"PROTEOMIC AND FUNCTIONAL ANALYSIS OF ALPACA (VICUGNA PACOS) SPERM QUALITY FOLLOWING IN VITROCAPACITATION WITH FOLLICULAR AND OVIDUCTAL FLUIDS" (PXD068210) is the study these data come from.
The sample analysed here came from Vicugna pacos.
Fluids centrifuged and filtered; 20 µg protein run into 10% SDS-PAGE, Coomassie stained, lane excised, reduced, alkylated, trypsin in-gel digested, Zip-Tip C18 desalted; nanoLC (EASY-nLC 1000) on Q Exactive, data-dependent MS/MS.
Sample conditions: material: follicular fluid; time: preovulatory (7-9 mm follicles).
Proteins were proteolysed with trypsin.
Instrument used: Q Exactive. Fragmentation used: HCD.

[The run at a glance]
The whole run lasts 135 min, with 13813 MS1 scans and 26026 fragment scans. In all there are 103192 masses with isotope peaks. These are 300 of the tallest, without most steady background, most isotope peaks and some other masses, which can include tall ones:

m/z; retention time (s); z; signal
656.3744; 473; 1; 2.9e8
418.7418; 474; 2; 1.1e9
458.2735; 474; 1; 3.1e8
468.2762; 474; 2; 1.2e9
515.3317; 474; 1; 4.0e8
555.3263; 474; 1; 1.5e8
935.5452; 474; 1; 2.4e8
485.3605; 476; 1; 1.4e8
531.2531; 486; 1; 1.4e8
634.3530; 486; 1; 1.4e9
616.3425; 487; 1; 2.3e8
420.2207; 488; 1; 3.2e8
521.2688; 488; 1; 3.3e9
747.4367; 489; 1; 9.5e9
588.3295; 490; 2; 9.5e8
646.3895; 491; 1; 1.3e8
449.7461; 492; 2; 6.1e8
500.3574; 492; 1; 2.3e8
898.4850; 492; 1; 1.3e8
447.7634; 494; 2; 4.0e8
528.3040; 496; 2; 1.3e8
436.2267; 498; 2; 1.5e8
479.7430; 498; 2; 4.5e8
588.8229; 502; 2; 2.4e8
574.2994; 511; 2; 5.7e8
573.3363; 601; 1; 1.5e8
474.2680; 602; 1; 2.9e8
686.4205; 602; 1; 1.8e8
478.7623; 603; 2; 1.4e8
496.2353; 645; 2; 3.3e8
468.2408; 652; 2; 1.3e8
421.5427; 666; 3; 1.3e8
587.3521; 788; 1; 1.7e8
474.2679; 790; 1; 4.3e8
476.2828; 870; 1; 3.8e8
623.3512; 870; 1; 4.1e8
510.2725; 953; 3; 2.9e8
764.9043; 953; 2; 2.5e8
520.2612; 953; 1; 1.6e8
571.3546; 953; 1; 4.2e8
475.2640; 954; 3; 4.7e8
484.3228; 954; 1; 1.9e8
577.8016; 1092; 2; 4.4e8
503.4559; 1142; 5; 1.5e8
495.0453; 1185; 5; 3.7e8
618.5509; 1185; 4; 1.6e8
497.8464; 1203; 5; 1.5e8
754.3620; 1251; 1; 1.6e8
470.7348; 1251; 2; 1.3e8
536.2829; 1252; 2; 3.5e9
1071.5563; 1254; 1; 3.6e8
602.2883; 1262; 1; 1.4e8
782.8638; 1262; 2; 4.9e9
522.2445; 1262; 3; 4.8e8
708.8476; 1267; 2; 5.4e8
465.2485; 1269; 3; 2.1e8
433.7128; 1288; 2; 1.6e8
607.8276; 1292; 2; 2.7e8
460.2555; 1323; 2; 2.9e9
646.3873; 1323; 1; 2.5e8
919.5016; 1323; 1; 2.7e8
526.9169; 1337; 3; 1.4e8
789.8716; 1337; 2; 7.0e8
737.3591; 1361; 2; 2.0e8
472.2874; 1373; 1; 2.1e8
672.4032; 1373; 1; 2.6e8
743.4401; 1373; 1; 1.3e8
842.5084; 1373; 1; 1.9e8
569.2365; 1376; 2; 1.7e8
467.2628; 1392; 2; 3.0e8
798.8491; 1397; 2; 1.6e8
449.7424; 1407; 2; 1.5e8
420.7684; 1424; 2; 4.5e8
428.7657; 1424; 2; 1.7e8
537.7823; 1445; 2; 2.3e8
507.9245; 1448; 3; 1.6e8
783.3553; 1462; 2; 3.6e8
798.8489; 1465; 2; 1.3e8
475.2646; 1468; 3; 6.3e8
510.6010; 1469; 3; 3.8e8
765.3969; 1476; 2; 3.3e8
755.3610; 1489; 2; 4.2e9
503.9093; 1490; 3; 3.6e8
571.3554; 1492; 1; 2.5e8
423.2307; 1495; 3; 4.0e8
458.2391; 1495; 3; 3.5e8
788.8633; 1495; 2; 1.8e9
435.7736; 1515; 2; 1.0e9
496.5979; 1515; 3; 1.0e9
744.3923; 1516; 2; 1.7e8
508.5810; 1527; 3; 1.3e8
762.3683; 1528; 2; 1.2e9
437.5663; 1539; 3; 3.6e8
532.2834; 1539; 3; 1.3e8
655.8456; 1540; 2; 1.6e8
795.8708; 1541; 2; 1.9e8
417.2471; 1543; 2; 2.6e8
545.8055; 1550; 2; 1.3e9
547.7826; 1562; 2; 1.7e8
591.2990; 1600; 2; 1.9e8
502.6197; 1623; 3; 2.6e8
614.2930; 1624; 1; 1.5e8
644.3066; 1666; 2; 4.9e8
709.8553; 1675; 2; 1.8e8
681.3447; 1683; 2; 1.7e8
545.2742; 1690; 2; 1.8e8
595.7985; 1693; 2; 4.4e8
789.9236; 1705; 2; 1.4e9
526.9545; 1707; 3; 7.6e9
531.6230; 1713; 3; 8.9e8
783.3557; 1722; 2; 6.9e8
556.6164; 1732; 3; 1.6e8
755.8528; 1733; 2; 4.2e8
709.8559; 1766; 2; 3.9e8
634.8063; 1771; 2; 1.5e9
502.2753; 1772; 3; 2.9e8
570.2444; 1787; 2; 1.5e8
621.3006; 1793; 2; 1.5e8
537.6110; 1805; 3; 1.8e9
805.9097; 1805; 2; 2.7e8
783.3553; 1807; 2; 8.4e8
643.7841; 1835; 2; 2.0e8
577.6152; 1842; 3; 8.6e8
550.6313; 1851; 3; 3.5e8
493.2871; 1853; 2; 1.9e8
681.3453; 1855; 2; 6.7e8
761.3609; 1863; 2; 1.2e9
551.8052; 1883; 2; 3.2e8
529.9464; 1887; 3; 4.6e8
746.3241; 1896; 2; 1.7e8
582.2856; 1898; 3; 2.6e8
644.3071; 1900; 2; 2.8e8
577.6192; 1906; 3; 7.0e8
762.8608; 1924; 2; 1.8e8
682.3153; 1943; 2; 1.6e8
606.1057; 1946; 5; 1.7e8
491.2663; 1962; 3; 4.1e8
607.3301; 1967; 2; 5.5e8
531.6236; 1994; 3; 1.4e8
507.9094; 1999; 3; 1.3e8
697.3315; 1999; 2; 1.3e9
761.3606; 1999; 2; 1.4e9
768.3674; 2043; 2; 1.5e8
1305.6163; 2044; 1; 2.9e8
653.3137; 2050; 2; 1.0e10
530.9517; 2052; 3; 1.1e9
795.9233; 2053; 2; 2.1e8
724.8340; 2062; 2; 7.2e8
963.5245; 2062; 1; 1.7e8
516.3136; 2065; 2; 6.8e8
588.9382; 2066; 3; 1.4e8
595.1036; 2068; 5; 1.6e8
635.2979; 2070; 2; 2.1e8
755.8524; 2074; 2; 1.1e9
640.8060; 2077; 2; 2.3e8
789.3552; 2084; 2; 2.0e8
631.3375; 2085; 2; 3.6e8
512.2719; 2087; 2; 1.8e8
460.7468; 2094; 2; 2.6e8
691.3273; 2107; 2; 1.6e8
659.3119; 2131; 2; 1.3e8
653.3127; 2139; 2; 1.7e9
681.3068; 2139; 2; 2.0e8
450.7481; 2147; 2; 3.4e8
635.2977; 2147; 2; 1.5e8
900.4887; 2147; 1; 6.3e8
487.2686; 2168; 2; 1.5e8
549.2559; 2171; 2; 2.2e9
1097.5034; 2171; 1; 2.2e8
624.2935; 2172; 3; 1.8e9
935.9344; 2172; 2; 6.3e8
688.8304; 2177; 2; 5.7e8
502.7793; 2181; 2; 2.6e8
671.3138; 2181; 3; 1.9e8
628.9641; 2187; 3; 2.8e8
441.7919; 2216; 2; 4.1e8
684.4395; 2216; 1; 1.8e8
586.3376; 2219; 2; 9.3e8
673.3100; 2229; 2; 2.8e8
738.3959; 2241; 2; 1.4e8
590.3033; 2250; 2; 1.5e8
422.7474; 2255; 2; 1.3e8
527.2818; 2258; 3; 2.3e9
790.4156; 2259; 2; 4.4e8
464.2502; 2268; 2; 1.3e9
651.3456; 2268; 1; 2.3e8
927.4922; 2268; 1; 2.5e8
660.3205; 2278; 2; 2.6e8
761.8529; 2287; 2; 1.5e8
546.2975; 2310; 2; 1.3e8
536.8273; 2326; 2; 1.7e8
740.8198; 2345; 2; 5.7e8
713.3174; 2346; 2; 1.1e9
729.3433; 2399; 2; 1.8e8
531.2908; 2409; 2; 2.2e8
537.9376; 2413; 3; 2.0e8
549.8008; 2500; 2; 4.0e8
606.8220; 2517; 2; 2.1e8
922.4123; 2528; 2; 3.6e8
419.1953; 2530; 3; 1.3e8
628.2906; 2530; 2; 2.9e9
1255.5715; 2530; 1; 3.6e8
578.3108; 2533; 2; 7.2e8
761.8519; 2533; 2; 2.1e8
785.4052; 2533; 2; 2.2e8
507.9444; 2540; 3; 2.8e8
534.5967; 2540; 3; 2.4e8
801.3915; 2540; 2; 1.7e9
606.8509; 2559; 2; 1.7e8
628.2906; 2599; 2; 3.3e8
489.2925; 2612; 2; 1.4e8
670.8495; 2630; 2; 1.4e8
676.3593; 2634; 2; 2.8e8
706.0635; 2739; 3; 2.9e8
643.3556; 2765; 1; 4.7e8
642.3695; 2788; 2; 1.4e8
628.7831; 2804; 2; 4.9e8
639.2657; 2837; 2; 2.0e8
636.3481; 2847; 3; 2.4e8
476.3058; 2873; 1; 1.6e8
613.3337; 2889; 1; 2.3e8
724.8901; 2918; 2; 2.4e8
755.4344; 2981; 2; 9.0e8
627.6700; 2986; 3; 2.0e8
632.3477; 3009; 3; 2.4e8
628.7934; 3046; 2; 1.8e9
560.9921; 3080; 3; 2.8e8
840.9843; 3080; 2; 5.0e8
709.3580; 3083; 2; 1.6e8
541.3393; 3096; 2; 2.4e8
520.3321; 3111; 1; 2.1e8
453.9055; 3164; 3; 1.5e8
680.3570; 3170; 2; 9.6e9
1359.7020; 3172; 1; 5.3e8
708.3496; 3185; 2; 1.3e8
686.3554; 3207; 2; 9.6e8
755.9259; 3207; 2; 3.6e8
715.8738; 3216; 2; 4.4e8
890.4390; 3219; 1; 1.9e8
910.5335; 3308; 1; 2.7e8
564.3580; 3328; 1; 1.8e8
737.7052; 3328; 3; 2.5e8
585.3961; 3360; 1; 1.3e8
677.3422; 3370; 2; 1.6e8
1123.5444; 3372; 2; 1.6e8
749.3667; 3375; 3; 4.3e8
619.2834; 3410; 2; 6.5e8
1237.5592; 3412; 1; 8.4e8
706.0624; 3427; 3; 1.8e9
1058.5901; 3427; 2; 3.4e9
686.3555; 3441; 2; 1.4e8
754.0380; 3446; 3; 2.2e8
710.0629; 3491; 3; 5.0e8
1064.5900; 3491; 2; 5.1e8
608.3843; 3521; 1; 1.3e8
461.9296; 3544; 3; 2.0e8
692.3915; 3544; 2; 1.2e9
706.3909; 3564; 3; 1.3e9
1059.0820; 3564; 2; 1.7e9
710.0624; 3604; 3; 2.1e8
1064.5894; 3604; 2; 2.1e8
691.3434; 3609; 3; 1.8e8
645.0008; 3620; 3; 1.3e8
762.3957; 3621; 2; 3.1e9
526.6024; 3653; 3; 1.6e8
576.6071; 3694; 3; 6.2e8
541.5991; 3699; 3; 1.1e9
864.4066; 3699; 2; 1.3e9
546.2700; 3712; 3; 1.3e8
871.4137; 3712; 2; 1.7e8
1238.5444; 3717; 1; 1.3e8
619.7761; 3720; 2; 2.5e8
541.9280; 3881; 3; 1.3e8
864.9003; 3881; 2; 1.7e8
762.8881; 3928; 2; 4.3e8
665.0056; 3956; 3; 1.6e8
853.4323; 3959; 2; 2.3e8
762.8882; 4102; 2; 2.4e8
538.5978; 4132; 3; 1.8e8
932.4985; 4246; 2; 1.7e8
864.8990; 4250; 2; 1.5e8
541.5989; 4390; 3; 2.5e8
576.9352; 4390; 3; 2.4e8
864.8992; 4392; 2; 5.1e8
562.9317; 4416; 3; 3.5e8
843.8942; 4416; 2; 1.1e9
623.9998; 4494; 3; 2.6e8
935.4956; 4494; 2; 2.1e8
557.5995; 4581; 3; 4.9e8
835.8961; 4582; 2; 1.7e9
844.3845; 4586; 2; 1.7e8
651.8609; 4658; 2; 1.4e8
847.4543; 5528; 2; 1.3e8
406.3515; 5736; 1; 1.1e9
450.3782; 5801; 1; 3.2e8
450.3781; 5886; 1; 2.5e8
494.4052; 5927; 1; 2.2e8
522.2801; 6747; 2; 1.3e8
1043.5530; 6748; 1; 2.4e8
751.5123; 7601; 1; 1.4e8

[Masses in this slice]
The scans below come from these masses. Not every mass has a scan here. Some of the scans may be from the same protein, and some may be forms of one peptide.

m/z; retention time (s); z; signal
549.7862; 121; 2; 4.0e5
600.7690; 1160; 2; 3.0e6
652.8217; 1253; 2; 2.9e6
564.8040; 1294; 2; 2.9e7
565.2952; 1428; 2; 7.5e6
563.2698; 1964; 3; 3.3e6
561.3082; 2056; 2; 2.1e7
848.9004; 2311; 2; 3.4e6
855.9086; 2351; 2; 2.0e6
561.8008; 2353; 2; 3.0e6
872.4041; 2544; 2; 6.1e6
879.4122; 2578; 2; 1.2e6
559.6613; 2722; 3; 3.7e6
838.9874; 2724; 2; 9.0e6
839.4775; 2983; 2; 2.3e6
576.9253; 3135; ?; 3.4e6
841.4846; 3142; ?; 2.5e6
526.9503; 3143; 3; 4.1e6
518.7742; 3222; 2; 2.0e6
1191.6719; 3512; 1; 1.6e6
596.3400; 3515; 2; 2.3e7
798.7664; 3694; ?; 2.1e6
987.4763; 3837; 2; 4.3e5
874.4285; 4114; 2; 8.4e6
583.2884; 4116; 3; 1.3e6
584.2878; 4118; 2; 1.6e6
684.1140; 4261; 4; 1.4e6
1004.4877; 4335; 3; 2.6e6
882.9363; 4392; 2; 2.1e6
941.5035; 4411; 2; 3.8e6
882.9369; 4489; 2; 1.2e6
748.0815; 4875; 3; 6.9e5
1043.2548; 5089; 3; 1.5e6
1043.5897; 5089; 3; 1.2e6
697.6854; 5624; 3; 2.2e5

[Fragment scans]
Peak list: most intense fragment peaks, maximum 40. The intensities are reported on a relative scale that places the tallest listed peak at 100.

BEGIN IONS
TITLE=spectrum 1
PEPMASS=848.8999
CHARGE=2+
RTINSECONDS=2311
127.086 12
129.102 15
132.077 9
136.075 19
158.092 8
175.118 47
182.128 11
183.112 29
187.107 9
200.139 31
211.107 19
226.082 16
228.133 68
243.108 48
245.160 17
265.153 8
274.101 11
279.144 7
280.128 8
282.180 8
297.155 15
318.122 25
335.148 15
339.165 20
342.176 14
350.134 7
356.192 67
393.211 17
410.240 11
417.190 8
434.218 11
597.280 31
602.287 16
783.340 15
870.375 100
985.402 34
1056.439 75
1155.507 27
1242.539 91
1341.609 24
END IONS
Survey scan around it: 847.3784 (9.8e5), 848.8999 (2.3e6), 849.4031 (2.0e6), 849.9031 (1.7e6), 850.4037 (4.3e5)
Assignment: LNQVSVADSGEYVC[Carbamidomethyl]R (confidence 99%)
Protein: Basement membrane-specific heparan sulfate proteoglycan core protein isoform X1 (HSPG2, A0ABM5EDP3)
Peak identities:
| m/z | ion |
|---|---|
| 136.075 | imm(Y) |
| 158.092 | y1-NH3 |
| 175.118 | y1 |
| 187.107 | int. VS |
| 200.139 | a2 |
| 211.107 | b2-NH3 |
| 228.133 | b2 |
| 243.108 | int. NQ |
| 274.101 | int. ADS |
| 318.122 | y2-NH3 |
| 335.148 | y2 |
| 339.165 | b3-NH3 |
| 342.176 | int. NQV |
| 350.134 | int. GEY |
| 356.192 | b3 |
| 417.190 | y3-NH3 |
| 434.218 | y3 |
| 597.280 | y4 |
| 783.340 | y6 |
| 870.375 | y7 |
| 985.402 | y8 |
| 1056.439 | y9 |
| 1155.507 | y10 |
| 1242.539 | y11 |
| 1341.609 | y12 |

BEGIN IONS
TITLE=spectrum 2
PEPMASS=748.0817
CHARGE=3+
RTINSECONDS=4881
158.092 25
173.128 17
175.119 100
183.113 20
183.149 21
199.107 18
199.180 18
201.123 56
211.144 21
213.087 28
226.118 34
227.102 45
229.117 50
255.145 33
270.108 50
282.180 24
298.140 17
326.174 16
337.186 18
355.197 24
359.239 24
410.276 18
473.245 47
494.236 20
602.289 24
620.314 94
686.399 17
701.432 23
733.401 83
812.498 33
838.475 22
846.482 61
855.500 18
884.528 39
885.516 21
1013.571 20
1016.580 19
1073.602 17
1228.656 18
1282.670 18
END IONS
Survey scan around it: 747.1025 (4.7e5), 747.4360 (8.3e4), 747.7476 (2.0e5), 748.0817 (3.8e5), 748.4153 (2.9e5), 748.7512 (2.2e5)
Assignment: LDVEFKPLAPDGILLFSGGPR at M+1 (confidence 90%)
Protein: Basement membrane-specific heparan sulfate proteoglycan core protein isoform X1 (HSPG2, A0ABM5EDP3)
Peak identities:
| m/z | ion |
|---|---|
| 158.092 | y1-NH3 |
| 175.119 | y1 |
| 183.149 | int. PL-CO |
| 201.123 | a2 |
| 211.144 | int. PL |
| 213.087 | int. PD |
| 229.117 | b2 |
| 255.145 | y2-NH3 |
| 270.108 | int. PDG |
| 282.180 | int. PLA |
| 410.276 | int. KPLA |
| 473.245 | y5 |
| 620.314 | y6 |
| 733.401 | y7 |
| 846.482 | y8 |
| 1013.571 | b9 |
| 1016.580 | y10 |
| 1228.656 | y12 |
| 1282.670 | b12 |

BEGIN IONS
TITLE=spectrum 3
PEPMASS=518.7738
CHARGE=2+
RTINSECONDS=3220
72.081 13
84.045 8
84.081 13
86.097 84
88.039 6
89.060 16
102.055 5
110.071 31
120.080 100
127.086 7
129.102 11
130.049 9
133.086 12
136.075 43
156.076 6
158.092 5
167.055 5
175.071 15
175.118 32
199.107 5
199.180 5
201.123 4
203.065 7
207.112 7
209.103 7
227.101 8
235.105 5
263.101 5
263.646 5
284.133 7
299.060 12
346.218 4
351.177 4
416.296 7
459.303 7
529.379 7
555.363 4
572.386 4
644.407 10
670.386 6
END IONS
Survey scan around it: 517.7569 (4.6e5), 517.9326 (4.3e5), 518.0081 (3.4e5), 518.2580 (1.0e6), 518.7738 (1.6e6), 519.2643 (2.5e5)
Assignment: DSFDIIK[Carbamyl]R (confidence 90%)
Protein: Fibulin-1 (FBLN1, A0ABM5E9H1)
Peak identities:
| m/z | ion |
|---|---|
| 86.097 | imm(L/I) |
| 88.039 | a1 |
| 120.080 | imm(F) |
| 158.092 | y1-NH3 |
| 175.071 | a2 |
| 175.118 | y1 |
| 203.065 | b2 |
| 207.112 | int. SF-CO |
| 235.105 | int. SF |
| 263.101 | int. FD |
| 346.218 | y2 |
| 459.303 | y3 |
| 555.363 | y4-NH3 |
| 572.386 | y4 |
| 670.386 | y5-NH3 |

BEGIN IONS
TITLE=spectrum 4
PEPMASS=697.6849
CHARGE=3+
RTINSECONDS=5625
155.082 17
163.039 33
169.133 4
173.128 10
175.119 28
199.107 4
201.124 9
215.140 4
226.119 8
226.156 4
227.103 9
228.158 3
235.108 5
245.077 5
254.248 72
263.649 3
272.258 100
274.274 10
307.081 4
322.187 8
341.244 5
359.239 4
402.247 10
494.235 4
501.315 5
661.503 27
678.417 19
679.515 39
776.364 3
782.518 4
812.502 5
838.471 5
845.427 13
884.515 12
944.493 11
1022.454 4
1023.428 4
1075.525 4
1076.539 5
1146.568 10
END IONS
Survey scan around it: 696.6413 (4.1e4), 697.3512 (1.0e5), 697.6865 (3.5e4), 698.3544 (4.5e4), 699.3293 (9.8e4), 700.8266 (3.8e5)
Assignment: GPVEDFVSLAMVGSHLEFR at M+1 (confidence 90%)
Protein: Basement membrane-specific heparan sulfate proteoglycan core protein isoform X1 (HSPG2, A0ABM5EDP3)
Peak identities:
| m/z | ion |
|---|---|
| 155.082 | b2 |
| 175.119 | y1 |
| 226.119 | y3^2 |
| 226.156 | a3 |
| 322.187 | y2 |
| 845.427 | y7 |
| 944.493 | y8 |

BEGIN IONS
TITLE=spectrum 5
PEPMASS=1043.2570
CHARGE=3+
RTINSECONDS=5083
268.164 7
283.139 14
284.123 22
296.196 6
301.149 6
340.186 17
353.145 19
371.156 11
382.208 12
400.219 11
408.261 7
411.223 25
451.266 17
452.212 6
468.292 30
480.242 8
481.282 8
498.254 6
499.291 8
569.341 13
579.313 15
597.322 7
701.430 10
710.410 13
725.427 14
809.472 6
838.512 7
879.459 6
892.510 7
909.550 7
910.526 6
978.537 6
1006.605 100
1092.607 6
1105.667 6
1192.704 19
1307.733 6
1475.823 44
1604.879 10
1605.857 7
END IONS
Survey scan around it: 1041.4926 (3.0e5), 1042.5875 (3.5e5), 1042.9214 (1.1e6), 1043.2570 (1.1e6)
Assignment: VVGGSVPLEASVLVTIEPADSVPALGVTPPVR at M+2 (confidence 90%)
Protein: Basement membrane-specific heparan sulfate proteoglycan core protein isoform X1 (HSPG2, A0ABM5EDP3)
Peak identities:
| m/z | ion |
|---|---|
| 268.164 | int. VPA |
| 284.123 | int. PAD |
| 301.149 | int. VGGS |
| 340.186 | int. PLE |
| 371.156 | int. PADS |
| 382.208 | b5-H2O |
| 400.219 | b5 |
| 411.223 | int. PLEA |
| 451.266 | y4-NH3 |
| 468.292 | y4 |
| 481.282 | b6-H2O |
| 498.254 | int. PLEAS |
| 499.291 | b6 |
| 569.341 | y5 |
| 597.322 | int. PLEASV |
| 725.427 | y7 |
| 838.512 | y8 |
| 909.550 | y9 |
| 1006.605 | y10 |
| 1105.667 | y11 |
| 1192.704 | y12 |
| 1475.823 | y15 |
| 1604.879 | y16 |

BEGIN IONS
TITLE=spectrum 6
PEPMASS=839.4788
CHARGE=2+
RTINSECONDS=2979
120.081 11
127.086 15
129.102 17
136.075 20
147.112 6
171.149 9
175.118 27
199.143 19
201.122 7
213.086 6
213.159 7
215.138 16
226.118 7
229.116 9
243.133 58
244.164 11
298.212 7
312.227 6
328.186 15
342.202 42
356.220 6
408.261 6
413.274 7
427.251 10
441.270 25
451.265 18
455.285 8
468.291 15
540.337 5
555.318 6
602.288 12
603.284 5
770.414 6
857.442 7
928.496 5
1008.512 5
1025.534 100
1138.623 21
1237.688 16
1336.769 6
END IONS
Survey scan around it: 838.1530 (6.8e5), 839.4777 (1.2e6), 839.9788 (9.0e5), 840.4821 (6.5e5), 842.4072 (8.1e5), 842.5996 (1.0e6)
Assignment: IQ[Deamidated]VVVLPASGASSPPVR (confidence 98%)
Protein: Basement membrane-specific heparan sulfate proteoglycan core protein isoform X1 (HSPG2, A0ABM5EDP3)
Peak identities:
| m/z | ion |
|---|---|
| 171.149 | int. VV-CO |
| 175.118 | y1 |
| 199.143 | int. VV |
| 201.122 | int. Q[Deamidated]V-CO |
| 213.159 | int. VL |
| 215.138 | a2 |
| 229.116 | int. Q[Deamidated]V |
| 243.133 | b2 |
| 298.212 | int. VVV |
| 312.227 | int. VVL |
| 328.186 | int. Q[Deamidated]VV |
| 342.202 | b3 |
| 413.274 | a4 |
| 427.251 | int. Q[Deamidated]VVV |
| 441.270 | b4 |
| 451.265 | y4-NH3 |
| 468.291 | y4 |
| 540.337 | b5 |
| 555.318 | y5 |
| 770.414 | y8 |
| 857.442 | y9 |
| 1008.512 | y11-NH3 |
| 1025.534 | y11 |
| 1138.623 | y12 |
| 1237.688 | y13 |

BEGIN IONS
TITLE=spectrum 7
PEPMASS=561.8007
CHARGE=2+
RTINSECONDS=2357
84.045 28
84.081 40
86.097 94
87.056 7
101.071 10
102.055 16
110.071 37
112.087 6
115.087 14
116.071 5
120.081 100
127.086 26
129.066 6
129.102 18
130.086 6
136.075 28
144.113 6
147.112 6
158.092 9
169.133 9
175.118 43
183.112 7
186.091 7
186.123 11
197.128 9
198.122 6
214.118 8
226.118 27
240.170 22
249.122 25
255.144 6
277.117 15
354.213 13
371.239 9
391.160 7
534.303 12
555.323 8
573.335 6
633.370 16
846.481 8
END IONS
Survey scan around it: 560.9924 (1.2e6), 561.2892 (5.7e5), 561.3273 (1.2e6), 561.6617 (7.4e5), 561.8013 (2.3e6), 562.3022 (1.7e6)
Assignment: FQ[Deamidated]NVVYPVR (confidence 99%)
Protein: Basement membrane-specific heparan sulfate proteoglycan core protein isoform X1 (HSPG2, A0ABM5EDP3)
Peak identities:
| m/z | ion |
|---|---|
| 87.056 | imm(N) |
| 112.087 | imm(R-NH3) |
| 120.081 | imm(F) |
| 136.075 | imm(Y) |
| 158.092 | y1-NH3 |
| 175.118 | y1 |
| 249.122 | a2 |
| 277.117 | b2 |
| 354.213 | y3-NH3 |
| 371.239 | y3 |
| 391.160 | b3 |
| 534.303 | y4 |
| 633.370 | y5 |
| 846.481 | y7 |

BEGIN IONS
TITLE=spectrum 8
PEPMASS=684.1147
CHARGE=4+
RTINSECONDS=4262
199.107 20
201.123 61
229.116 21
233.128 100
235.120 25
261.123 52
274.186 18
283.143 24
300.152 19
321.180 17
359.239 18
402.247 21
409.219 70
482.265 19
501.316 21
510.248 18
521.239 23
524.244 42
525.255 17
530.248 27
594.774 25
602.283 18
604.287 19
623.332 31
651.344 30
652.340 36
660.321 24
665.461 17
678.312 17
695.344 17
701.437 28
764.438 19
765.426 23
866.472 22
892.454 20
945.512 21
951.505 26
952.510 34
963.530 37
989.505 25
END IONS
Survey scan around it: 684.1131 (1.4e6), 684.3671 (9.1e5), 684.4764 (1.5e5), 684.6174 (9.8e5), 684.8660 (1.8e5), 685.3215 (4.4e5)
Assignment: unknown

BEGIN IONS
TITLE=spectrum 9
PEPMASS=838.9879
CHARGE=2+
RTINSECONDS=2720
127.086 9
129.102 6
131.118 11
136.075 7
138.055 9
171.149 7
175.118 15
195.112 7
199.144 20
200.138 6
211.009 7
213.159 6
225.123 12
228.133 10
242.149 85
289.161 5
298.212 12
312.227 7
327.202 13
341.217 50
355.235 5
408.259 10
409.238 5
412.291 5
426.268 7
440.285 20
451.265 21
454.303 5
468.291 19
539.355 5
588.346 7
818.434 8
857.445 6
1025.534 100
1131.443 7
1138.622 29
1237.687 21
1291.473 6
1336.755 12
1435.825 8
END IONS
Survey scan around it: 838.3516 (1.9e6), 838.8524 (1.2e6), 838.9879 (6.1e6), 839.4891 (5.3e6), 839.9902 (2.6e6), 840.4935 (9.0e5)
Relative to scan 6, this peptide measures about 0.98 Da lighter. The peaks in common include that scan's y1, y4, y9, y11, y12 and y13. Shifted by that mass: that scan's b2 to 242.149, b3 to 341.217, b4 to 440.285, b5 to 539.355.
Assignment: IQVVVLPASGASSPPVR (confidence 99%)
Protein: Basement membrane-specific heparan sulfate proteoglycan core protein isoform X1 (HSPG2, A0ABM5EDP3)
Peak identities:
| m/z | ion |
|---|---|
| 171.149 | int. VV-CO |
| 175.118 | y1 |
| 195.112 | int. PP |
| 199.144 | int. VV |
| 200.138 | int. QV-CO |
| 213.159 | int. VL |
| 225.123 | b2-NH3 |
| 228.133 | int. QV |
| 242.149 | b2 |
| 298.212 | int. VVV |
| 312.227 | int. VVL |
| 327.202 | int. QVV |
| 341.217 | b3 |
| 412.291 | a4 |
| 426.268 | int. QVVV |
| 440.285 | b4 |
| 451.265 | y4-NH3 |
| 468.291 | y4 |
| 539.355 | b5 |
| 857.445 | y9 |
| 1025.534 | y11 |
| 1138.622 | y12 |
| 1237.687 | y13 |
| 1336.755 | y14 |
| 1435.825 | y15 |

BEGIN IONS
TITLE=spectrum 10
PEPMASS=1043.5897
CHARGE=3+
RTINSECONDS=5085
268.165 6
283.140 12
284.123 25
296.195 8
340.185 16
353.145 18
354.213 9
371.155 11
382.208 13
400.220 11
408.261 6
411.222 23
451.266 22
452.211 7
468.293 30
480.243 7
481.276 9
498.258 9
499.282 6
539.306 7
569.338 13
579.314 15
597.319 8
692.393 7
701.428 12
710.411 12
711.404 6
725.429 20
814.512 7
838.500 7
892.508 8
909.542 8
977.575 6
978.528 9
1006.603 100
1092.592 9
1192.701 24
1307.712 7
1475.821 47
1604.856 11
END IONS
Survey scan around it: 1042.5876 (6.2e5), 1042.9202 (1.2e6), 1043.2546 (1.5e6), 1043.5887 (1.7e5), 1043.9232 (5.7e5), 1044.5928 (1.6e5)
Assignment: VVGGSVPLEASVLVTIEPADSVPALGVTPPVR at M+3 (confidence 90%)
Protein: Basement membrane-specific heparan sulfate proteoglycan core protein isoform X1 (HSPG2, A0ABM5EDP3)
Peak identities:
| m/z | ion |
|---|---|
| 268.165 | int. VPA |
| 284.123 | int. PAD |
| 340.185 | int. PLE |
| 354.213 | y3-NH3 |
| 371.155 | int. PADS |
| 382.208 | b5-H2O |
| 400.220 | b5 |
| 411.222 | int. PLEA |
| 451.266 | y4-NH3 |
| 468.293 | y4 |
| 481.276 | b6-H2O |
| 499.282 | b6 |
| 569.338 | y5 |
| 597.319 | int. PLEASV |
| 725.429 | y7 |
| 838.500 | y8 |
| 892.508 | y9-NH3 |
| 909.542 | y9 |
| 978.528 | b11-H2O |
| 1006.603 | y10 |
| 1192.701 | y12 |
| 1307.712 | y13 |
| 1475.821 | y15 |
| 1604.856 | y16 |

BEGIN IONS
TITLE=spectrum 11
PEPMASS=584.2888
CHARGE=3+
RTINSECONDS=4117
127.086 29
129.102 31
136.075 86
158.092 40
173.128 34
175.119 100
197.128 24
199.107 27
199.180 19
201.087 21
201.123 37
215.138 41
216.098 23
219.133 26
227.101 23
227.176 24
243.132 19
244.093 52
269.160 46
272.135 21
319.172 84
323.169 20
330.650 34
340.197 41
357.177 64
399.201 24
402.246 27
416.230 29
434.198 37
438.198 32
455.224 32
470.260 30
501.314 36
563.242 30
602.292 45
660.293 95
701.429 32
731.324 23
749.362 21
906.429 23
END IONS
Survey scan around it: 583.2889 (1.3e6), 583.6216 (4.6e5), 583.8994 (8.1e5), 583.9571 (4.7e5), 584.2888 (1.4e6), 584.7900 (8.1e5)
Assignment: NELLLFESAAPEDSGR at M+3 (confidence 99%)
Protein: Basement membrane-specific heparan sulfate proteoglycan core protein isoform X1 (HSPG2, A0ABM5EDP3)
Peak identities:
| m/z | ion |
|---|---|
| 158.092 | y1-NH3 |
| 175.119 | y1 |
| 199.107 | int. PE-CO |
| 199.180 | int. LL-CO |
| 215.138 | int. EL-CO |
| 216.098 | a2 |
| 227.101 | int. PE |
| 227.176 | int. LL |
| 243.132 | int. EL |
| 244.093 | b2 |
| 319.172 | y3 |
| 330.650 | y6^2 |
| 357.177 | b3 |
| 434.198 | y4 |
| 470.260 | b4 |
| 563.242 | y5 |
| 660.293 | y6 |
| 731.324 | y7 |

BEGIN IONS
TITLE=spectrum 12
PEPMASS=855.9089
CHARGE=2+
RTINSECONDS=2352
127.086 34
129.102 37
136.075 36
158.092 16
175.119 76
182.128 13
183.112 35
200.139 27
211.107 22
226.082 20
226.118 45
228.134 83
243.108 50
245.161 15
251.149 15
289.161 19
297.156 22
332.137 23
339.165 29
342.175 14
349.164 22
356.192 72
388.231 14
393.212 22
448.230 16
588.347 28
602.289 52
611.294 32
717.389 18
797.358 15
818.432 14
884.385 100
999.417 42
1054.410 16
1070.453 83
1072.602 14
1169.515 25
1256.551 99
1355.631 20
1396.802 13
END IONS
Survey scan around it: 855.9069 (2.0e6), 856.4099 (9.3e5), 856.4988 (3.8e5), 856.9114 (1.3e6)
Compared with scan 1, the neutral mass is about 14.02 Da heavier. Shared peaks include that scan's b2, b3 and y1. Moved by the same mass: scan 1's y2 to 349.164, y3 to 448.230, y4 to 611.294, y6 to 797.358, y7 to 884.385.
Assignment: LNQVSVADSGEYVC[Propionamide]R (confidence 90%)
Protein: Basement membrane-specific heparan sulfate proteoglycan core protein isoform X1 (HSPG2, A0ABM5EDP3)
Peak identities:
| m/z | ion |
|---|---|
| 136.075 | imm(Y) |
| 158.092 | y1-NH3 |
| 175.119 | y1 |
| 200.139 | a2 |
| 211.107 | b2-NH3 |
| 228.134 | b2 |
| 243.108 | int. NQ |
| 332.137 | y2-NH3 |
| 339.165 | b3-NH3 |
| 342.175 | int. NQV |
| 349.164 | y2 |
| 356.192 | b3 |
| 448.230 | y3 |
| 611.294 | y4 |
| 797.358 | y6 |
| 884.385 | y7 |
| 999.417 | y8 |
| 1070.453 | y9 |
| 1169.515 | y10 |
| 1256.551 | y11 |
| 1355.631 | y12 |

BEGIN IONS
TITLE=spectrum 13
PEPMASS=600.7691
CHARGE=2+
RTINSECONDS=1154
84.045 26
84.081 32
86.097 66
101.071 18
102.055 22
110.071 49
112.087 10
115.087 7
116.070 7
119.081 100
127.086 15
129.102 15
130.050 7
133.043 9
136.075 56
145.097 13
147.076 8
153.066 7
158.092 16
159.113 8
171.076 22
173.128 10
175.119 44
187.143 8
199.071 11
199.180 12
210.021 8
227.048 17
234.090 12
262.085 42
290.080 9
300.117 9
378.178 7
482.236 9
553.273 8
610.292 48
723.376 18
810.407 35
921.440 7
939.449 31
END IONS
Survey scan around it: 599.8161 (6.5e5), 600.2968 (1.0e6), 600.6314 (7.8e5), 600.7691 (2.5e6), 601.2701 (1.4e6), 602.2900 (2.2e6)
Assignment: TC[Carbamidomethyl]ESLGASGYR (confidence 99%)
Protein: Basement membrane-specific heparan sulfate proteoglycan core protein isoform X1 (HSPG2, A0ABM5EDP3)
Peak identities:
| m/z | ion |
|---|---|
| 84.045 | imm(E-H2O) |
| 86.097 | imm(L/I) |
| 102.055 | imm(E) |
| 112.087 | imm(R-NH3) |
| 133.043 | imm(C(cam)) |
| 136.075 | imm(Y) |
| 158.092 | y1-NH3 |
| 175.119 | y1 |
| 234.090 | a2 |
| 262.085 | b2 |
| 290.080 | int. C[Carbamidomethyl]E |
| 378.178 | y3-NH3 |
| 482.236 | y4 |
| 553.273 | y5 |
| 610.292 | y6 |
| 723.376 | y7 |
| 810.407 | y8 |
| 921.440 | y9-H2O |
| 939.449 | y9 |

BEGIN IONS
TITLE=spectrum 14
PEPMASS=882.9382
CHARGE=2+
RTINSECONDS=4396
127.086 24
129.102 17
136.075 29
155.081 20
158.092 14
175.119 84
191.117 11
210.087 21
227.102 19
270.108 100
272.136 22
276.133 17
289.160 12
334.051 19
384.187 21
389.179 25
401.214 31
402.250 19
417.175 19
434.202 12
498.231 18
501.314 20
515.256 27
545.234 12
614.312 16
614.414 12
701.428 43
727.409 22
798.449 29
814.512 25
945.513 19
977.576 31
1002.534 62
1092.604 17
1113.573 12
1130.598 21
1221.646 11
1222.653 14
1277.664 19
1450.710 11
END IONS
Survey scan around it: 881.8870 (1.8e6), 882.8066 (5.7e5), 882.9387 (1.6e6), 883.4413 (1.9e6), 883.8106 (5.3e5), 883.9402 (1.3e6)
Assignment: FAPGDFQGFALVNPQ[Deamidated]R (confidence 98%)
Protein: Basement membrane-specific heparan sulfate proteoglycan core protein isoform X1 (HSPG2, A0ABM5EDP3)
Peak identities:
| m/z | ion |
|---|---|
| 158.092 | y1-NH3 |
| 175.119 | y1 |
| 191.117 | a2 |
| 270.108 | int. PGD |
| 276.133 | int. GFA |
| 384.187 | y3-NH3 |
| 401.214 | y3 |
| 417.175 | int. PGDF |
| 498.231 | y4-NH3 |
| 515.256 | y4 |
| 545.234 | int. PGDFQ |
| 727.409 | y6 |
| 798.449 | y7 |
| 945.513 | y8 |
| 1002.534 | y9 |
| 1113.573 | y10-NH3 |
| 1130.598 | y10 |
| 1277.664 | y11 |

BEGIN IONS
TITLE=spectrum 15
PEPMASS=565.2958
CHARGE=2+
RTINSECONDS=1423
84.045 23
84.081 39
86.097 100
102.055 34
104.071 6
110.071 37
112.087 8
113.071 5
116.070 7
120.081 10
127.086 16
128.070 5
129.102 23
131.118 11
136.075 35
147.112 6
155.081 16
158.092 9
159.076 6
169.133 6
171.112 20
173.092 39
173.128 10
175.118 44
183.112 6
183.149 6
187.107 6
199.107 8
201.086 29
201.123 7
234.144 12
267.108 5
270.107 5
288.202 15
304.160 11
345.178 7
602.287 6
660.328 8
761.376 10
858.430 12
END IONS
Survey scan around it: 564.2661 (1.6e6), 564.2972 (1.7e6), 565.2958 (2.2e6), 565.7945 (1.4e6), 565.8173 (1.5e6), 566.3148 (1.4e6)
Assignment: IGTPTNLEQ[Deamidated]R (confidence 95%)
Protein: Basement membrane-specific heparan sulfate proteoglycan core protein isoform X1 (HSPG2, A0ABM5EDP3)
Peak identities:
| m/z | ion |
|---|---|
| 84.045 | imm(E-H2O) |
| 86.097 | imm(L/I) |
| 102.055 | imm(E) |
| 112.087 | imm(R-NH3) |
| 158.092 | y1-NH3 |
| 171.112 | b2 |
| 175.118 | y1 |
| 304.160 | y2 |
| 660.328 | y5 |
| 761.376 | y6 |
| 858.430 | y7 |

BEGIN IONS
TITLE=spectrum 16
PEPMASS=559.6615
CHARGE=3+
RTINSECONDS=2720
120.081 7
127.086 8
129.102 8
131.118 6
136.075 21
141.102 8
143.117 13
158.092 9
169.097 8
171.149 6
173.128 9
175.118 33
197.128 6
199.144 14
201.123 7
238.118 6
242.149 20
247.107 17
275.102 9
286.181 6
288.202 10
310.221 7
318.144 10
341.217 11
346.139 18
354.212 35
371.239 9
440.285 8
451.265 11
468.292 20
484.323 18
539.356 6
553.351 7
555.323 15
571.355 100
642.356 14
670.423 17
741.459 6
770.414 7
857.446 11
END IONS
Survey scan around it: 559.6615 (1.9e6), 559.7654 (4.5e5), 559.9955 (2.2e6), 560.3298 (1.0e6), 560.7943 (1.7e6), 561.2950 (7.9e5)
Same neutral mass as scan 9, in a different charge state and at about the same time. Recurring here: scan 9's b2, b3, b4, b5, y1, y4 and y9.
Assignment: IQVVVLPASGASSPPVR (confidence 99%)
Protein: Basement membrane-specific heparan sulfate proteoglycan core protein isoform X1 (HSPG2, A0ABM5EDP3)
Peak identities:
| m/z | ion |
|---|---|
| 158.092 | y1-NH3 |
| 175.118 | y1 |
| 242.149 | b2 |
| 341.217 | b3 |
| 354.212 | y3-NH3 |
| 371.239 | y3 |
| 440.285 | b4 |
| 451.265 | y4-NH3 |
| 468.292 | y4 |
| 539.356 | b5 |
| 555.323 | y5 |
| 642.356 | y6 |
| 770.414 | y8 |
| 857.446 | y9 |

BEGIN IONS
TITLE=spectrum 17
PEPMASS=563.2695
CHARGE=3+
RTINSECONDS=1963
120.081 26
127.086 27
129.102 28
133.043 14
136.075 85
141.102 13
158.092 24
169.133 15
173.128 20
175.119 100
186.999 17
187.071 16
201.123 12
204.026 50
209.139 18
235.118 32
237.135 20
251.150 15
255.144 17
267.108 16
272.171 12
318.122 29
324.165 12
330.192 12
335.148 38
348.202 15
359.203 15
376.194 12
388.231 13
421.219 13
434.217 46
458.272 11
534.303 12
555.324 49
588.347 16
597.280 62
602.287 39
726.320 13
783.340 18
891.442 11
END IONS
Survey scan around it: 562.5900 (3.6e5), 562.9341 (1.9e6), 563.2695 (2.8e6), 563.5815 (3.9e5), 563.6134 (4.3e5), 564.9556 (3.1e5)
Assignment: LPHVSPADSGEYVC[Carbamidomethyl]R at M+1 (confidence 99%)
Protein: Basement membrane-specific heparan sulfate proteoglycan core protein isoform X1 (HSPG2, A0ABM5EDP3)
Peak identities:
| m/z | ion |
|---|---|
| 133.043 | imm(C(cam)) |
| 136.075 | imm(Y) |
| 158.092 | y1-NH3 |
| 175.119 | y1 |
| 187.071 | int. AD |
| 209.139 | int. HV-CO |
| 235.118 | int. PH |
| 237.135 | int. HV |
| 318.122 | y2-NH3 |
| 324.165 | int. HVS |
| 330.192 | b3-H2O |
| 335.148 | y2 |
| 348.202 | b3 |
| 421.219 | int. PHVS |
| 434.217 | y3 |
| 534.303 | b5 |
| 597.280 | y4 |
| 726.320 | y5 |
| 783.340 | y6 |

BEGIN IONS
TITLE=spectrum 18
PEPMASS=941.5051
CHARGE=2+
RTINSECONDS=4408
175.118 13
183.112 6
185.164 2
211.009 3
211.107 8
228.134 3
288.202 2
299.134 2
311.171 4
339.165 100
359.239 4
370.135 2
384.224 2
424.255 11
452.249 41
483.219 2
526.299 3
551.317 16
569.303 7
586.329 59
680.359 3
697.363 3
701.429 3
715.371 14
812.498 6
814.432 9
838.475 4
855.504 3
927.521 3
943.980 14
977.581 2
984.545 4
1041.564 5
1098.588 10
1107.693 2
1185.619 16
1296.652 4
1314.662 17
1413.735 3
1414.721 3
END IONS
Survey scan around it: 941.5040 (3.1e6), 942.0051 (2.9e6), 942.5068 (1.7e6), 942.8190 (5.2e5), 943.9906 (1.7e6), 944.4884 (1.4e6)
Assignment: [Gln->pyro-Glu]-QVQLVETGGGLVQTGGSLR (confidence 90%)
Protein: Anti-vesicular stomatitis virus N VHH (A0A192B6J6)
Peak identities:
| m/z | ion |
|---|---|
| 175.118 | y1 |
| 183.112 | a2 |
| 211.107 | b2 |
| 228.134 | int. VQ |
| 288.202 | y2 |
| 311.171 | a3 |
| 339.165 | b3 |
| 424.255 | a4 |
| 452.249 | b4 |
| 551.317 | b5 |
| 680.359 | b6 |
| 1185.619 | y13-NH3 |
| 1314.662 | y14-NH3 |
| 1413.735 | y15-NH3 |

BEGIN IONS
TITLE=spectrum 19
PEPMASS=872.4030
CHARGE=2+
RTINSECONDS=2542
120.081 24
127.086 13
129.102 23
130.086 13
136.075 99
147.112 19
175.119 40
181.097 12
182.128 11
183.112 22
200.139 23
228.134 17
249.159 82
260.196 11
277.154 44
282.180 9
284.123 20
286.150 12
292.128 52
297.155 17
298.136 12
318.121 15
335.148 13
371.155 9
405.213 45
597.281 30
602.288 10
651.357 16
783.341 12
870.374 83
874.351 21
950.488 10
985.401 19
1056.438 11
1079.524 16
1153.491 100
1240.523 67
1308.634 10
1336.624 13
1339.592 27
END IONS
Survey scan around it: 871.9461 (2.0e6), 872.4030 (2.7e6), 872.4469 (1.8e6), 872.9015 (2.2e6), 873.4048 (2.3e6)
Assignment: LYQVSPADSGEYVC[Carbamidomethyl]R (confidence 99%)
Protein: Basement membrane-specific heparan sulfate proteoglycan core protein isoform X1 (HSPG2, A0ABM5EDP3)
Peak identities:
| m/z | ion |
|---|---|
| 136.075 | imm(Y) |
| 175.119 | y1 |
| 200.139 | int. QV-CO |
| 228.134 | int. QV |
| 249.159 | a2 |
| 277.154 | b2 |
| 284.123 | int. PAD |
| 292.128 | int. YQ |
| 318.121 | y2-NH3 |
| 335.148 | y2 |
| 371.155 | int. SPAD |
| 405.213 | b3 |
| 597.281 | y4 |
| 783.341 | y6 |
| 870.374 | y7 |
| 985.401 | y8 |
| 1056.438 | y9 |
| 1153.491 | y10 |
| 1240.523 | y11 |
| 1339.592 | y12 |

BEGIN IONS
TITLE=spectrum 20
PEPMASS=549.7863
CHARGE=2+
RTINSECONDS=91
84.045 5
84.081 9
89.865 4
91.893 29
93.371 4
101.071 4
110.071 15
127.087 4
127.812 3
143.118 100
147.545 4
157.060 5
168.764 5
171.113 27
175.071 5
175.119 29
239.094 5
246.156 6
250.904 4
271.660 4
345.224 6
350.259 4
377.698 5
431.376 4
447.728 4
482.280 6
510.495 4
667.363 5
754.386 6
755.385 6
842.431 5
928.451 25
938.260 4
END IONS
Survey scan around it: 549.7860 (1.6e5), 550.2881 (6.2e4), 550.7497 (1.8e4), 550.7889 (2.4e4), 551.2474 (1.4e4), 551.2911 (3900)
Assignment: AVSSSGQHVAR (confidence 99%)
Protein: Basement membrane-specific heparan sulfate proteoglycan core protein isoform X1 (HSPG2, A0ABM5EDP3)
Peak identities:
| m/z | ion |
|---|---|
| 84.045 | imm(Q-NH3) |
| 101.071 | imm(Q) |
| 110.071 | imm(H) |
| 143.118 | a2 |
| 157.060 | int. SS-H2O |
| 171.113 | b2 |
| 175.071 | int. SS |
| 175.119 | y1 |
| 246.156 | y2 |
| 345.224 | y3 |
| 377.698 | y7^2 |
| 482.280 | y4 |
| 667.363 | y6 |
| 754.386 | y7 |
| 928.451 | y9 |

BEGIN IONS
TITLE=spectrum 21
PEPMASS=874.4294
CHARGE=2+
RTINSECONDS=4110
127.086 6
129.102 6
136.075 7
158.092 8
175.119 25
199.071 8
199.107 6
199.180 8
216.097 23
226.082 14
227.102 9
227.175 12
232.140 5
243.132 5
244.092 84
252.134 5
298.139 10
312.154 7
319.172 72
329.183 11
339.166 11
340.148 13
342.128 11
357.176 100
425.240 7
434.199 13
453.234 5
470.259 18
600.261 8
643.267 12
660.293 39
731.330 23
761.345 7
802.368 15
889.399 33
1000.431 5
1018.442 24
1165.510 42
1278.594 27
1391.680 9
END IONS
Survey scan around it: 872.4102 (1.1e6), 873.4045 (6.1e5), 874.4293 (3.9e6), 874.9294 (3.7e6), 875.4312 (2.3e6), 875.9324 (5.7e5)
Assignment: NELLLFESAAPEDSGR (confidence 99%)
Protein: Basement membrane-specific heparan sulfate proteoglycan core protein isoform X1 (HSPG2, A0ABM5EDP3)
Peak identities:
| m/z | ion |
|---|---|
| 158.092 | y1-NH3 |
| 175.119 | y1 |
| 199.107 | int. PE-CO |
| 199.180 | int. LL-CO |
| 216.097 | a2 |
| 226.082 | b2-H2O |
| 227.102 | int. PE |
| 227.175 | int. LL |
| 232.140 | y2 |
| 243.132 | int. EL |
| 244.092 | b2 |
| 298.139 | int. APE |
| 319.172 | y3 |
| 329.183 | a3 |
| 339.166 | b3-H2O |
| 340.148 | b3-NH3 |
| 342.128 | int. PED |
| 357.176 | b3 |
| 434.199 | y4 |
| 453.234 | b4-NH3 |
| 470.259 | b4 |
| 643.267 | y6-NH3 |
| 660.293 | y6 |
| 731.330 | y7 |
| 802.368 | y8 |
| 889.399 | y9 |
| 1000.431 | y10-H2O |
| 1018.442 | y10 |
| 1165.510 | y11 |
| 1278.594 | y12 |
| 1391.680 | y13 |

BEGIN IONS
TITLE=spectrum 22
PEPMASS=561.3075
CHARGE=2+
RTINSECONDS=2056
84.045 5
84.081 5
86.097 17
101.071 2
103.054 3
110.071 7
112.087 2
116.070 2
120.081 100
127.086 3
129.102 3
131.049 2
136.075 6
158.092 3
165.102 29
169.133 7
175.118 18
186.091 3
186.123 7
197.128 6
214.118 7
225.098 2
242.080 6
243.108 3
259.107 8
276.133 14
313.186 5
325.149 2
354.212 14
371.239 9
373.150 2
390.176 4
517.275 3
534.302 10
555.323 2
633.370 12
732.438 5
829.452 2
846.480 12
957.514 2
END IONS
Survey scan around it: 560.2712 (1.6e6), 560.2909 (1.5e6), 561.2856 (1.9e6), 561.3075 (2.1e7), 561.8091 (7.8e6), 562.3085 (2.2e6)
Against scan 7, this peptide measures about 0.99 Da lighter. The peaks in common include that scan's y1, y3, y4, y5 and y7. Moved by the same mass: scan 7's b2 to 276.133, b3 to 390.176.
Assignment: FQNVVYPVR (confidence 99%)
Protein: Basement membrane-specific heparan sulfate proteoglycan core protein isoform X1 (HSPG2, A0ABM5EDP3)
Peak identities:
| m/z | ion |
|---|---|
| 84.045 | imm(Q-NH3) |
| 101.071 | imm(Q) |
| 112.087 | imm(R-NH3) |
| 120.081 | imm(F) |
| 136.075 | imm(Y) |
| 158.092 | y1-NH3 |
| 169.133 | int. PV-CO |
| 175.118 | y1 |
| 186.123 | int. NV-CO |
| 197.128 | int. PV |
| 214.118 | int. NV |
| 243.108 | int. QN |
| 259.107 | b2-NH3 |
| 276.133 | b2 |
| 313.186 | int. NVV |
| 354.212 | y3-NH3 |
| 371.239 | y3 |
| 373.150 | b3-NH3 |
| 390.176 | b3 |
| 517.275 | y4-NH3 |
| 534.302 | y4 |
| 633.370 | y5 |
| 732.438 | y6 |
| 829.452 | y7-NH3 |
| 846.480 | y7 |
| 957.514 | y8-NH3 |

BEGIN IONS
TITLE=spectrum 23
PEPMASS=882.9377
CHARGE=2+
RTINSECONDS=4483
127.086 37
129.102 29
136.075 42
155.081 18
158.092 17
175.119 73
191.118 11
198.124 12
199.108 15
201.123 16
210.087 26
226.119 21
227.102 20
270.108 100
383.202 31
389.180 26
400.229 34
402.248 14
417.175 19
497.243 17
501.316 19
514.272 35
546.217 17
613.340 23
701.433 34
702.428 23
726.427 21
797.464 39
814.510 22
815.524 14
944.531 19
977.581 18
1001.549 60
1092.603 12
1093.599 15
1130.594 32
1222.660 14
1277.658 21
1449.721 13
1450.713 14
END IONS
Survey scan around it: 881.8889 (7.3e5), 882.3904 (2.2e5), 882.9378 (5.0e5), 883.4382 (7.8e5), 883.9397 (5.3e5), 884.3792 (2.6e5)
Same precursor as scan 14. A modification may sit on another residue here, which would move the fragments between the two sites. Shared peaks include that scan's y1, y10 and y11.
Assignment: FAPGDFQ[Deamidated]GFALVNPQR (confidence 99%)
Protein: Basement membrane-specific heparan sulfate proteoglycan core protein isoform X1 (HSPG2, A0ABM5EDP3)
Peak identities:
| m/z | ion |
|---|---|
| 127.086 | int. PG-CO |
| 155.081 | int. PG |
| 158.092 | y1-NH3 |
| 175.119 | y1 |
| 191.118 | a2 |
| 198.124 | int. PQ-CO |
| 226.119 | int. PQ |
| 270.108 | int. PGD |
| 383.202 | y3-NH3 |
| 400.229 | y3 |
| 417.175 | int. PGDF |
| 497.243 | y4-NH3 |
| 514.272 | y4 |
| 546.217 | int. PGDFQ[Deamidated] |
| 613.340 | y5 |
| 726.427 | y6 |
| 797.464 | y7 |
| 944.531 | y8 |
| 1001.549 | y9 |
| 1130.594 | y10 |
| 1277.658 | y11 |
| 1449.721 | y13 |
| 1450.713 | y13+i |

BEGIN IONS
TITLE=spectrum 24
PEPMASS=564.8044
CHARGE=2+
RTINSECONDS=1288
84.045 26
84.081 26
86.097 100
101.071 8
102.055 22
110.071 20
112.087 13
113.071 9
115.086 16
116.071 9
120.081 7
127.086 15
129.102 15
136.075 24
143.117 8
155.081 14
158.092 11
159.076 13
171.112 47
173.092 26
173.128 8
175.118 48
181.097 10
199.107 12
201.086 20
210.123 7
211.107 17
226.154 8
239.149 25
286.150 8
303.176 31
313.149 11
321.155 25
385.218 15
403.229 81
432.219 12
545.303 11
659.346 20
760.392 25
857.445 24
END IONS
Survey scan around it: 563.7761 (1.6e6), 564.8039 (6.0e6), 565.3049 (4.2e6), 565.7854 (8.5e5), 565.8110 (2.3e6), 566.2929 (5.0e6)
Relative to scan 15, the neutral mass is about 0.98 Da lighter. Shared peaks include that scan's b2 and y1. Shifted by that mass: scan 15's y2 to 303.176, y5 to 659.346, y6 to 760.392, y7 to 857.445.
Assignment: IGTPTNLEQR (confidence 99%)
Protein: Basement membrane-specific heparan sulfate proteoglycan core protein isoform X1 (HSPG2, A0ABM5EDP3)
Peak identities:
| m/z | ion |
|---|---|
| 84.045 | imm(E-H2O) |
| 86.097 | imm(L/I) |
| 101.071 | imm(Q) |
| 102.055 | imm(E) |
| 112.087 | imm(R-NH3) |
| 143.117 | a2 |
| 158.092 | y1-NH3 |
| 159.076 | int. GT |
| 171.112 | b2 |
| 175.118 | y1 |
| 181.097 | int. TP-H2O |
| 199.107 | int. TP |
| 286.150 | y2-NH3 |
| 303.176 | y2 |
| 313.149 | int. PTN |
| 432.219 | y3 |
| 545.303 | y4 |
| 659.346 | y5 |
| 760.392 | y6 |
| 857.445 | y7 |

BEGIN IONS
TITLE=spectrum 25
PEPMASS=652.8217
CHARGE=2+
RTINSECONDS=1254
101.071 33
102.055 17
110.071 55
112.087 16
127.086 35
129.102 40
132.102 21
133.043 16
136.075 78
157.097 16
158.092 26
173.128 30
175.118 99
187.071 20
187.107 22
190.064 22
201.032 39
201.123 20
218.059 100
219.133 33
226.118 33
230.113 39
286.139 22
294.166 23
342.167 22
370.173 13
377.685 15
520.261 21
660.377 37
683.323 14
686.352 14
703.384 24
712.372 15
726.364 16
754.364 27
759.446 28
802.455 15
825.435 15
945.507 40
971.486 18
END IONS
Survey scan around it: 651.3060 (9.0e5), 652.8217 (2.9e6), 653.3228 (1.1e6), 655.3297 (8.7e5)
Assignment: none found

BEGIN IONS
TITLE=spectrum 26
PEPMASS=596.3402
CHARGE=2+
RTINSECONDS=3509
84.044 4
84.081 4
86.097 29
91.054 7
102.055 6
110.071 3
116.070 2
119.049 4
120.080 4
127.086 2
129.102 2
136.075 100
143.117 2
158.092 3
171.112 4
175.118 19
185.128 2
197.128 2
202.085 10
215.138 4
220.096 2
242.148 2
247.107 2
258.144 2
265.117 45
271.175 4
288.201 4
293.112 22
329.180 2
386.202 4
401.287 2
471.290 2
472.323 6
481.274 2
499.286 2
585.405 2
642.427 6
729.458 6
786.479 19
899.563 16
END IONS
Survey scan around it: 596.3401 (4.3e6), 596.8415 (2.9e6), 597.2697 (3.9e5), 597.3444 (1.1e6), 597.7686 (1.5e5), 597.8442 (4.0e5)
Assignment: YELGSGLAILR (confidence 99%)
Protein: Basement membrane-specific heparan sulfate proteoglycan core protein isoform X1 (HSPG2, A0ABM5EDP3)
Peak identities:
| m/z | ion |
|---|---|
| 84.044 | imm(E-H2O) |
| 86.097 | imm(L/I) |
| 102.055 | imm(E) |
| 136.075 | imm(Y) |
| 143.117 | int. LG-CO |
| 158.092 | y1-NH3 |
| 171.112 | int. LG |
| 175.118 | y1 |
| 185.128 | int. LA |
| 242.148 | int. GLA |
| 258.144 | int. LGS |
| 265.117 | a2 |
| 271.175 | y2-NH3 |
| 288.201 | y2 |
| 293.112 | b2 |
| 329.180 | int. SGLA |
| 401.287 | y3 |
| 472.323 | y4 |
| 585.405 | y5 |
| 642.427 | y6 |
| 729.458 | y7 |
| 786.479 | y8 |
| 899.563 | y9 |

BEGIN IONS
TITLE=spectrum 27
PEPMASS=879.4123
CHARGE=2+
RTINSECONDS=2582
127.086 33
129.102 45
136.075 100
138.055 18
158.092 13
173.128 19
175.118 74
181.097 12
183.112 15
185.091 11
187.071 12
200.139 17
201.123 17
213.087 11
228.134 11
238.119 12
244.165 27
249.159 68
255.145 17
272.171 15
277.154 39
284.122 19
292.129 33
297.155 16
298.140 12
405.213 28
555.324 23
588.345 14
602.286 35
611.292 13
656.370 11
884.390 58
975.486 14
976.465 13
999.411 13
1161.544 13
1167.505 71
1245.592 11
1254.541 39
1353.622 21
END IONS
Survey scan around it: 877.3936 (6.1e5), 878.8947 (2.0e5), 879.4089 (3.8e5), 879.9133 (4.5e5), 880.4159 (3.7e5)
Against scan 19, this peptide measures about 14.02 Da heavier. Recurring here: scan 19's b2, b3 and y1. Moved by the same mass: that scan's y4 to 611.292, y7 to 884.390, y8 to 999.411, y10 to 1167.505, y11 to 1254.541.
Assignment: LYQVSPADSGEYVC[Propionamide]R (confidence 70%); something else (confidence 30%)
Protein: Basement membrane-specific heparan sulfate proteoglycan core protein isoform X1 (HSPG2, A0ABM5EDP3), if the peptide is right
Peak identities:
| m/z | ion |
|---|---|
| 136.075 | imm(Y) |
| 158.092 | y1-NH3 |
| 175.118 | y1 |
| 185.091 | int. SP |
| 187.071 | int. AD |
| 200.139 | int. QV-CO |
| 228.134 | int. QV |
| 249.159 | a2 |
| 277.154 | b2 |
| 284.122 | int. PAD |
| 292.129 | int. YQ |
| 405.213 | b3 |
| 611.292 | y4 |
| 884.390 | y7 |
| 999.411 | y8 |
| 1167.505 | y10 |
| 1254.541 | y11 |
| 1353.622 | y12 |

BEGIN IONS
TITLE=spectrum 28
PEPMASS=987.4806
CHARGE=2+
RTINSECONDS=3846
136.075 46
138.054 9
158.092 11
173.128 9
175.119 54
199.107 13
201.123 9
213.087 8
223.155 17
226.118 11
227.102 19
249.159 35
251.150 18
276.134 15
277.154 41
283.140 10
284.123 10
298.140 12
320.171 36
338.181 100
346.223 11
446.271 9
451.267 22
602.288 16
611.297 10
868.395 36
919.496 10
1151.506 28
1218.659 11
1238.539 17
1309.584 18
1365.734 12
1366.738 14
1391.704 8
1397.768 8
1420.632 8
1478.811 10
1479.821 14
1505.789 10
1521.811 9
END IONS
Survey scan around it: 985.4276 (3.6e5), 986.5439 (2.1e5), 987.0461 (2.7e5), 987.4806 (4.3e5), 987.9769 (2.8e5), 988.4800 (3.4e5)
Assignment: LYIFQASPADAGEYVC[Propionamide]R (confidence 40%); something else (confidence 60%)
Protein: Basement membrane-specific heparan sulfate proteoglycan core protein isoform X1 (HSPG2, A0ABM5EDP3), if the peptide is right
Peak identities:
| m/z | ion |
|---|---|
| 136.075 | imm(Y) |
| 158.092 | y1-NH3 |
| 175.119 | y1 |
| 249.159 | a2 |
| 277.154 | b2 |
| 284.123 | int. PAD |
| 611.297 | y4 |
| 868.395 | y7 |
| 1151.506 | y10 |
| 1238.539 | y11 |
| 1309.584 | y12 |

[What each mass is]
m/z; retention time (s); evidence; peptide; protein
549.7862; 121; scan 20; AVSSSGQHVAR; HSPG2
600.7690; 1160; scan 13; TC[Carbamidomethyl]ESLGASGYR; HSPG2
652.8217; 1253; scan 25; unassigned; -
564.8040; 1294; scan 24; IGTPTNLEQR; HSPG2
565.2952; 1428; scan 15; IGTPTNLEQ[Deamidated]R; HSPG2
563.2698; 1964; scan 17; LPHVSPADSGEYVC[Carbamidomethyl]R at M+1; HSPG2
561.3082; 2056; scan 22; FQNVVYPVR; HSPG2
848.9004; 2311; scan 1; LNQVSVADSGEYVC[Carbamidomethyl]R; HSPG2
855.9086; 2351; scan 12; LNQVSVADSGEYVC[Propionamide]R; HSPG2
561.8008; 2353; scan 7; FQ[Deamidated]NVVYPVR; HSPG2
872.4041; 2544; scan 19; LYQVSPADSGEYVC[Carbamidomethyl]R; HSPG2
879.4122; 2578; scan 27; LYQVSPADSGEYVC[Propionamide]R (uncertain); HSPG2, if the peptide is right
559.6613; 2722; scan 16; IQVVVLPASGASSPPVR; HSPG2
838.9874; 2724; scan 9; IQVVVLPASGASSPPVR; HSPG2
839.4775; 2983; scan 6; IQ[Deamidated]VVVLPASGASSPPVR; HSPG2
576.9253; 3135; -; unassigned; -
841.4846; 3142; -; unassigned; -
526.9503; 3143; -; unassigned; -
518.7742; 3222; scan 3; DSFDIIK[Carbamyl]R; FBLN1
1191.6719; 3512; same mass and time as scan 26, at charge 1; YELGSGLAILR; HSPG2
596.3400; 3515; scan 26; YELGSGLAILR; HSPG2
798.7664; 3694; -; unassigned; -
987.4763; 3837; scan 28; LYIFQASPADAGEYVC[Propionamide]R (only a guess); HSPG2, if the peptide is right
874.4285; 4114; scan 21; NELLLFESAAPEDSGR; HSPG2
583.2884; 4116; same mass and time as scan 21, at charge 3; NELLLFESAAPEDSGR; HSPG2
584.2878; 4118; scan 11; NELLLFESAAPEDSGR at M+3; HSPG2
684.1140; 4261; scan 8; unassigned; -
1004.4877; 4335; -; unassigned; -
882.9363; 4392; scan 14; FAPGDFQGFALVNPQ[Deamidated]R; HSPG2
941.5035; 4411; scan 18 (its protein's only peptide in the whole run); [Gln->pyro-Glu]-QVQLVETGGGLVQTGGSLR; Anti-vesicular stomatitis virus N VHH (A0A192B6J6) (rests on one peptide)
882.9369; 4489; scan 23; FAPGDFQ[Deamidated]GFALVNPQR; HSPG2
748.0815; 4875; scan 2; LDVEFKPLAPDGILLFSGGPR at M+1; HSPG2
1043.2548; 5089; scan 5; VVGGSVPLEASVLVTIEPADSVPALGVTPPVR at M+2; HSPG2
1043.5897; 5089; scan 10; VVGGSVPLEASVLVTIEPADSVPALGVTPPVR at M+3; HSPG2
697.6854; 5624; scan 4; GPVEDFVSLAMVGSHLEFR at M+1; HSPG2

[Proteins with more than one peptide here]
- Scans 1, 2, 4, 5, 6, 7, 9, 10, 11, 12, 13, 14, 15, 16, 17, 19, 20, 21, 22, 23, 24 and 26: 14 peptides of Basement membrane-specific heparan sulfate proteoglycan core protein isoform X1 (HSPG2, A0ABM5EDP3). These scans cover residues 1365-1380, 1644-1654, 1952-1962, 2055-2071, 2121-2135, 2418-2464, 2553-2561, 2707-2721, 3173-3182, 3370-3385 and 3976-4026 of its 4414 residues. Scans 27 and 28 may belong here too.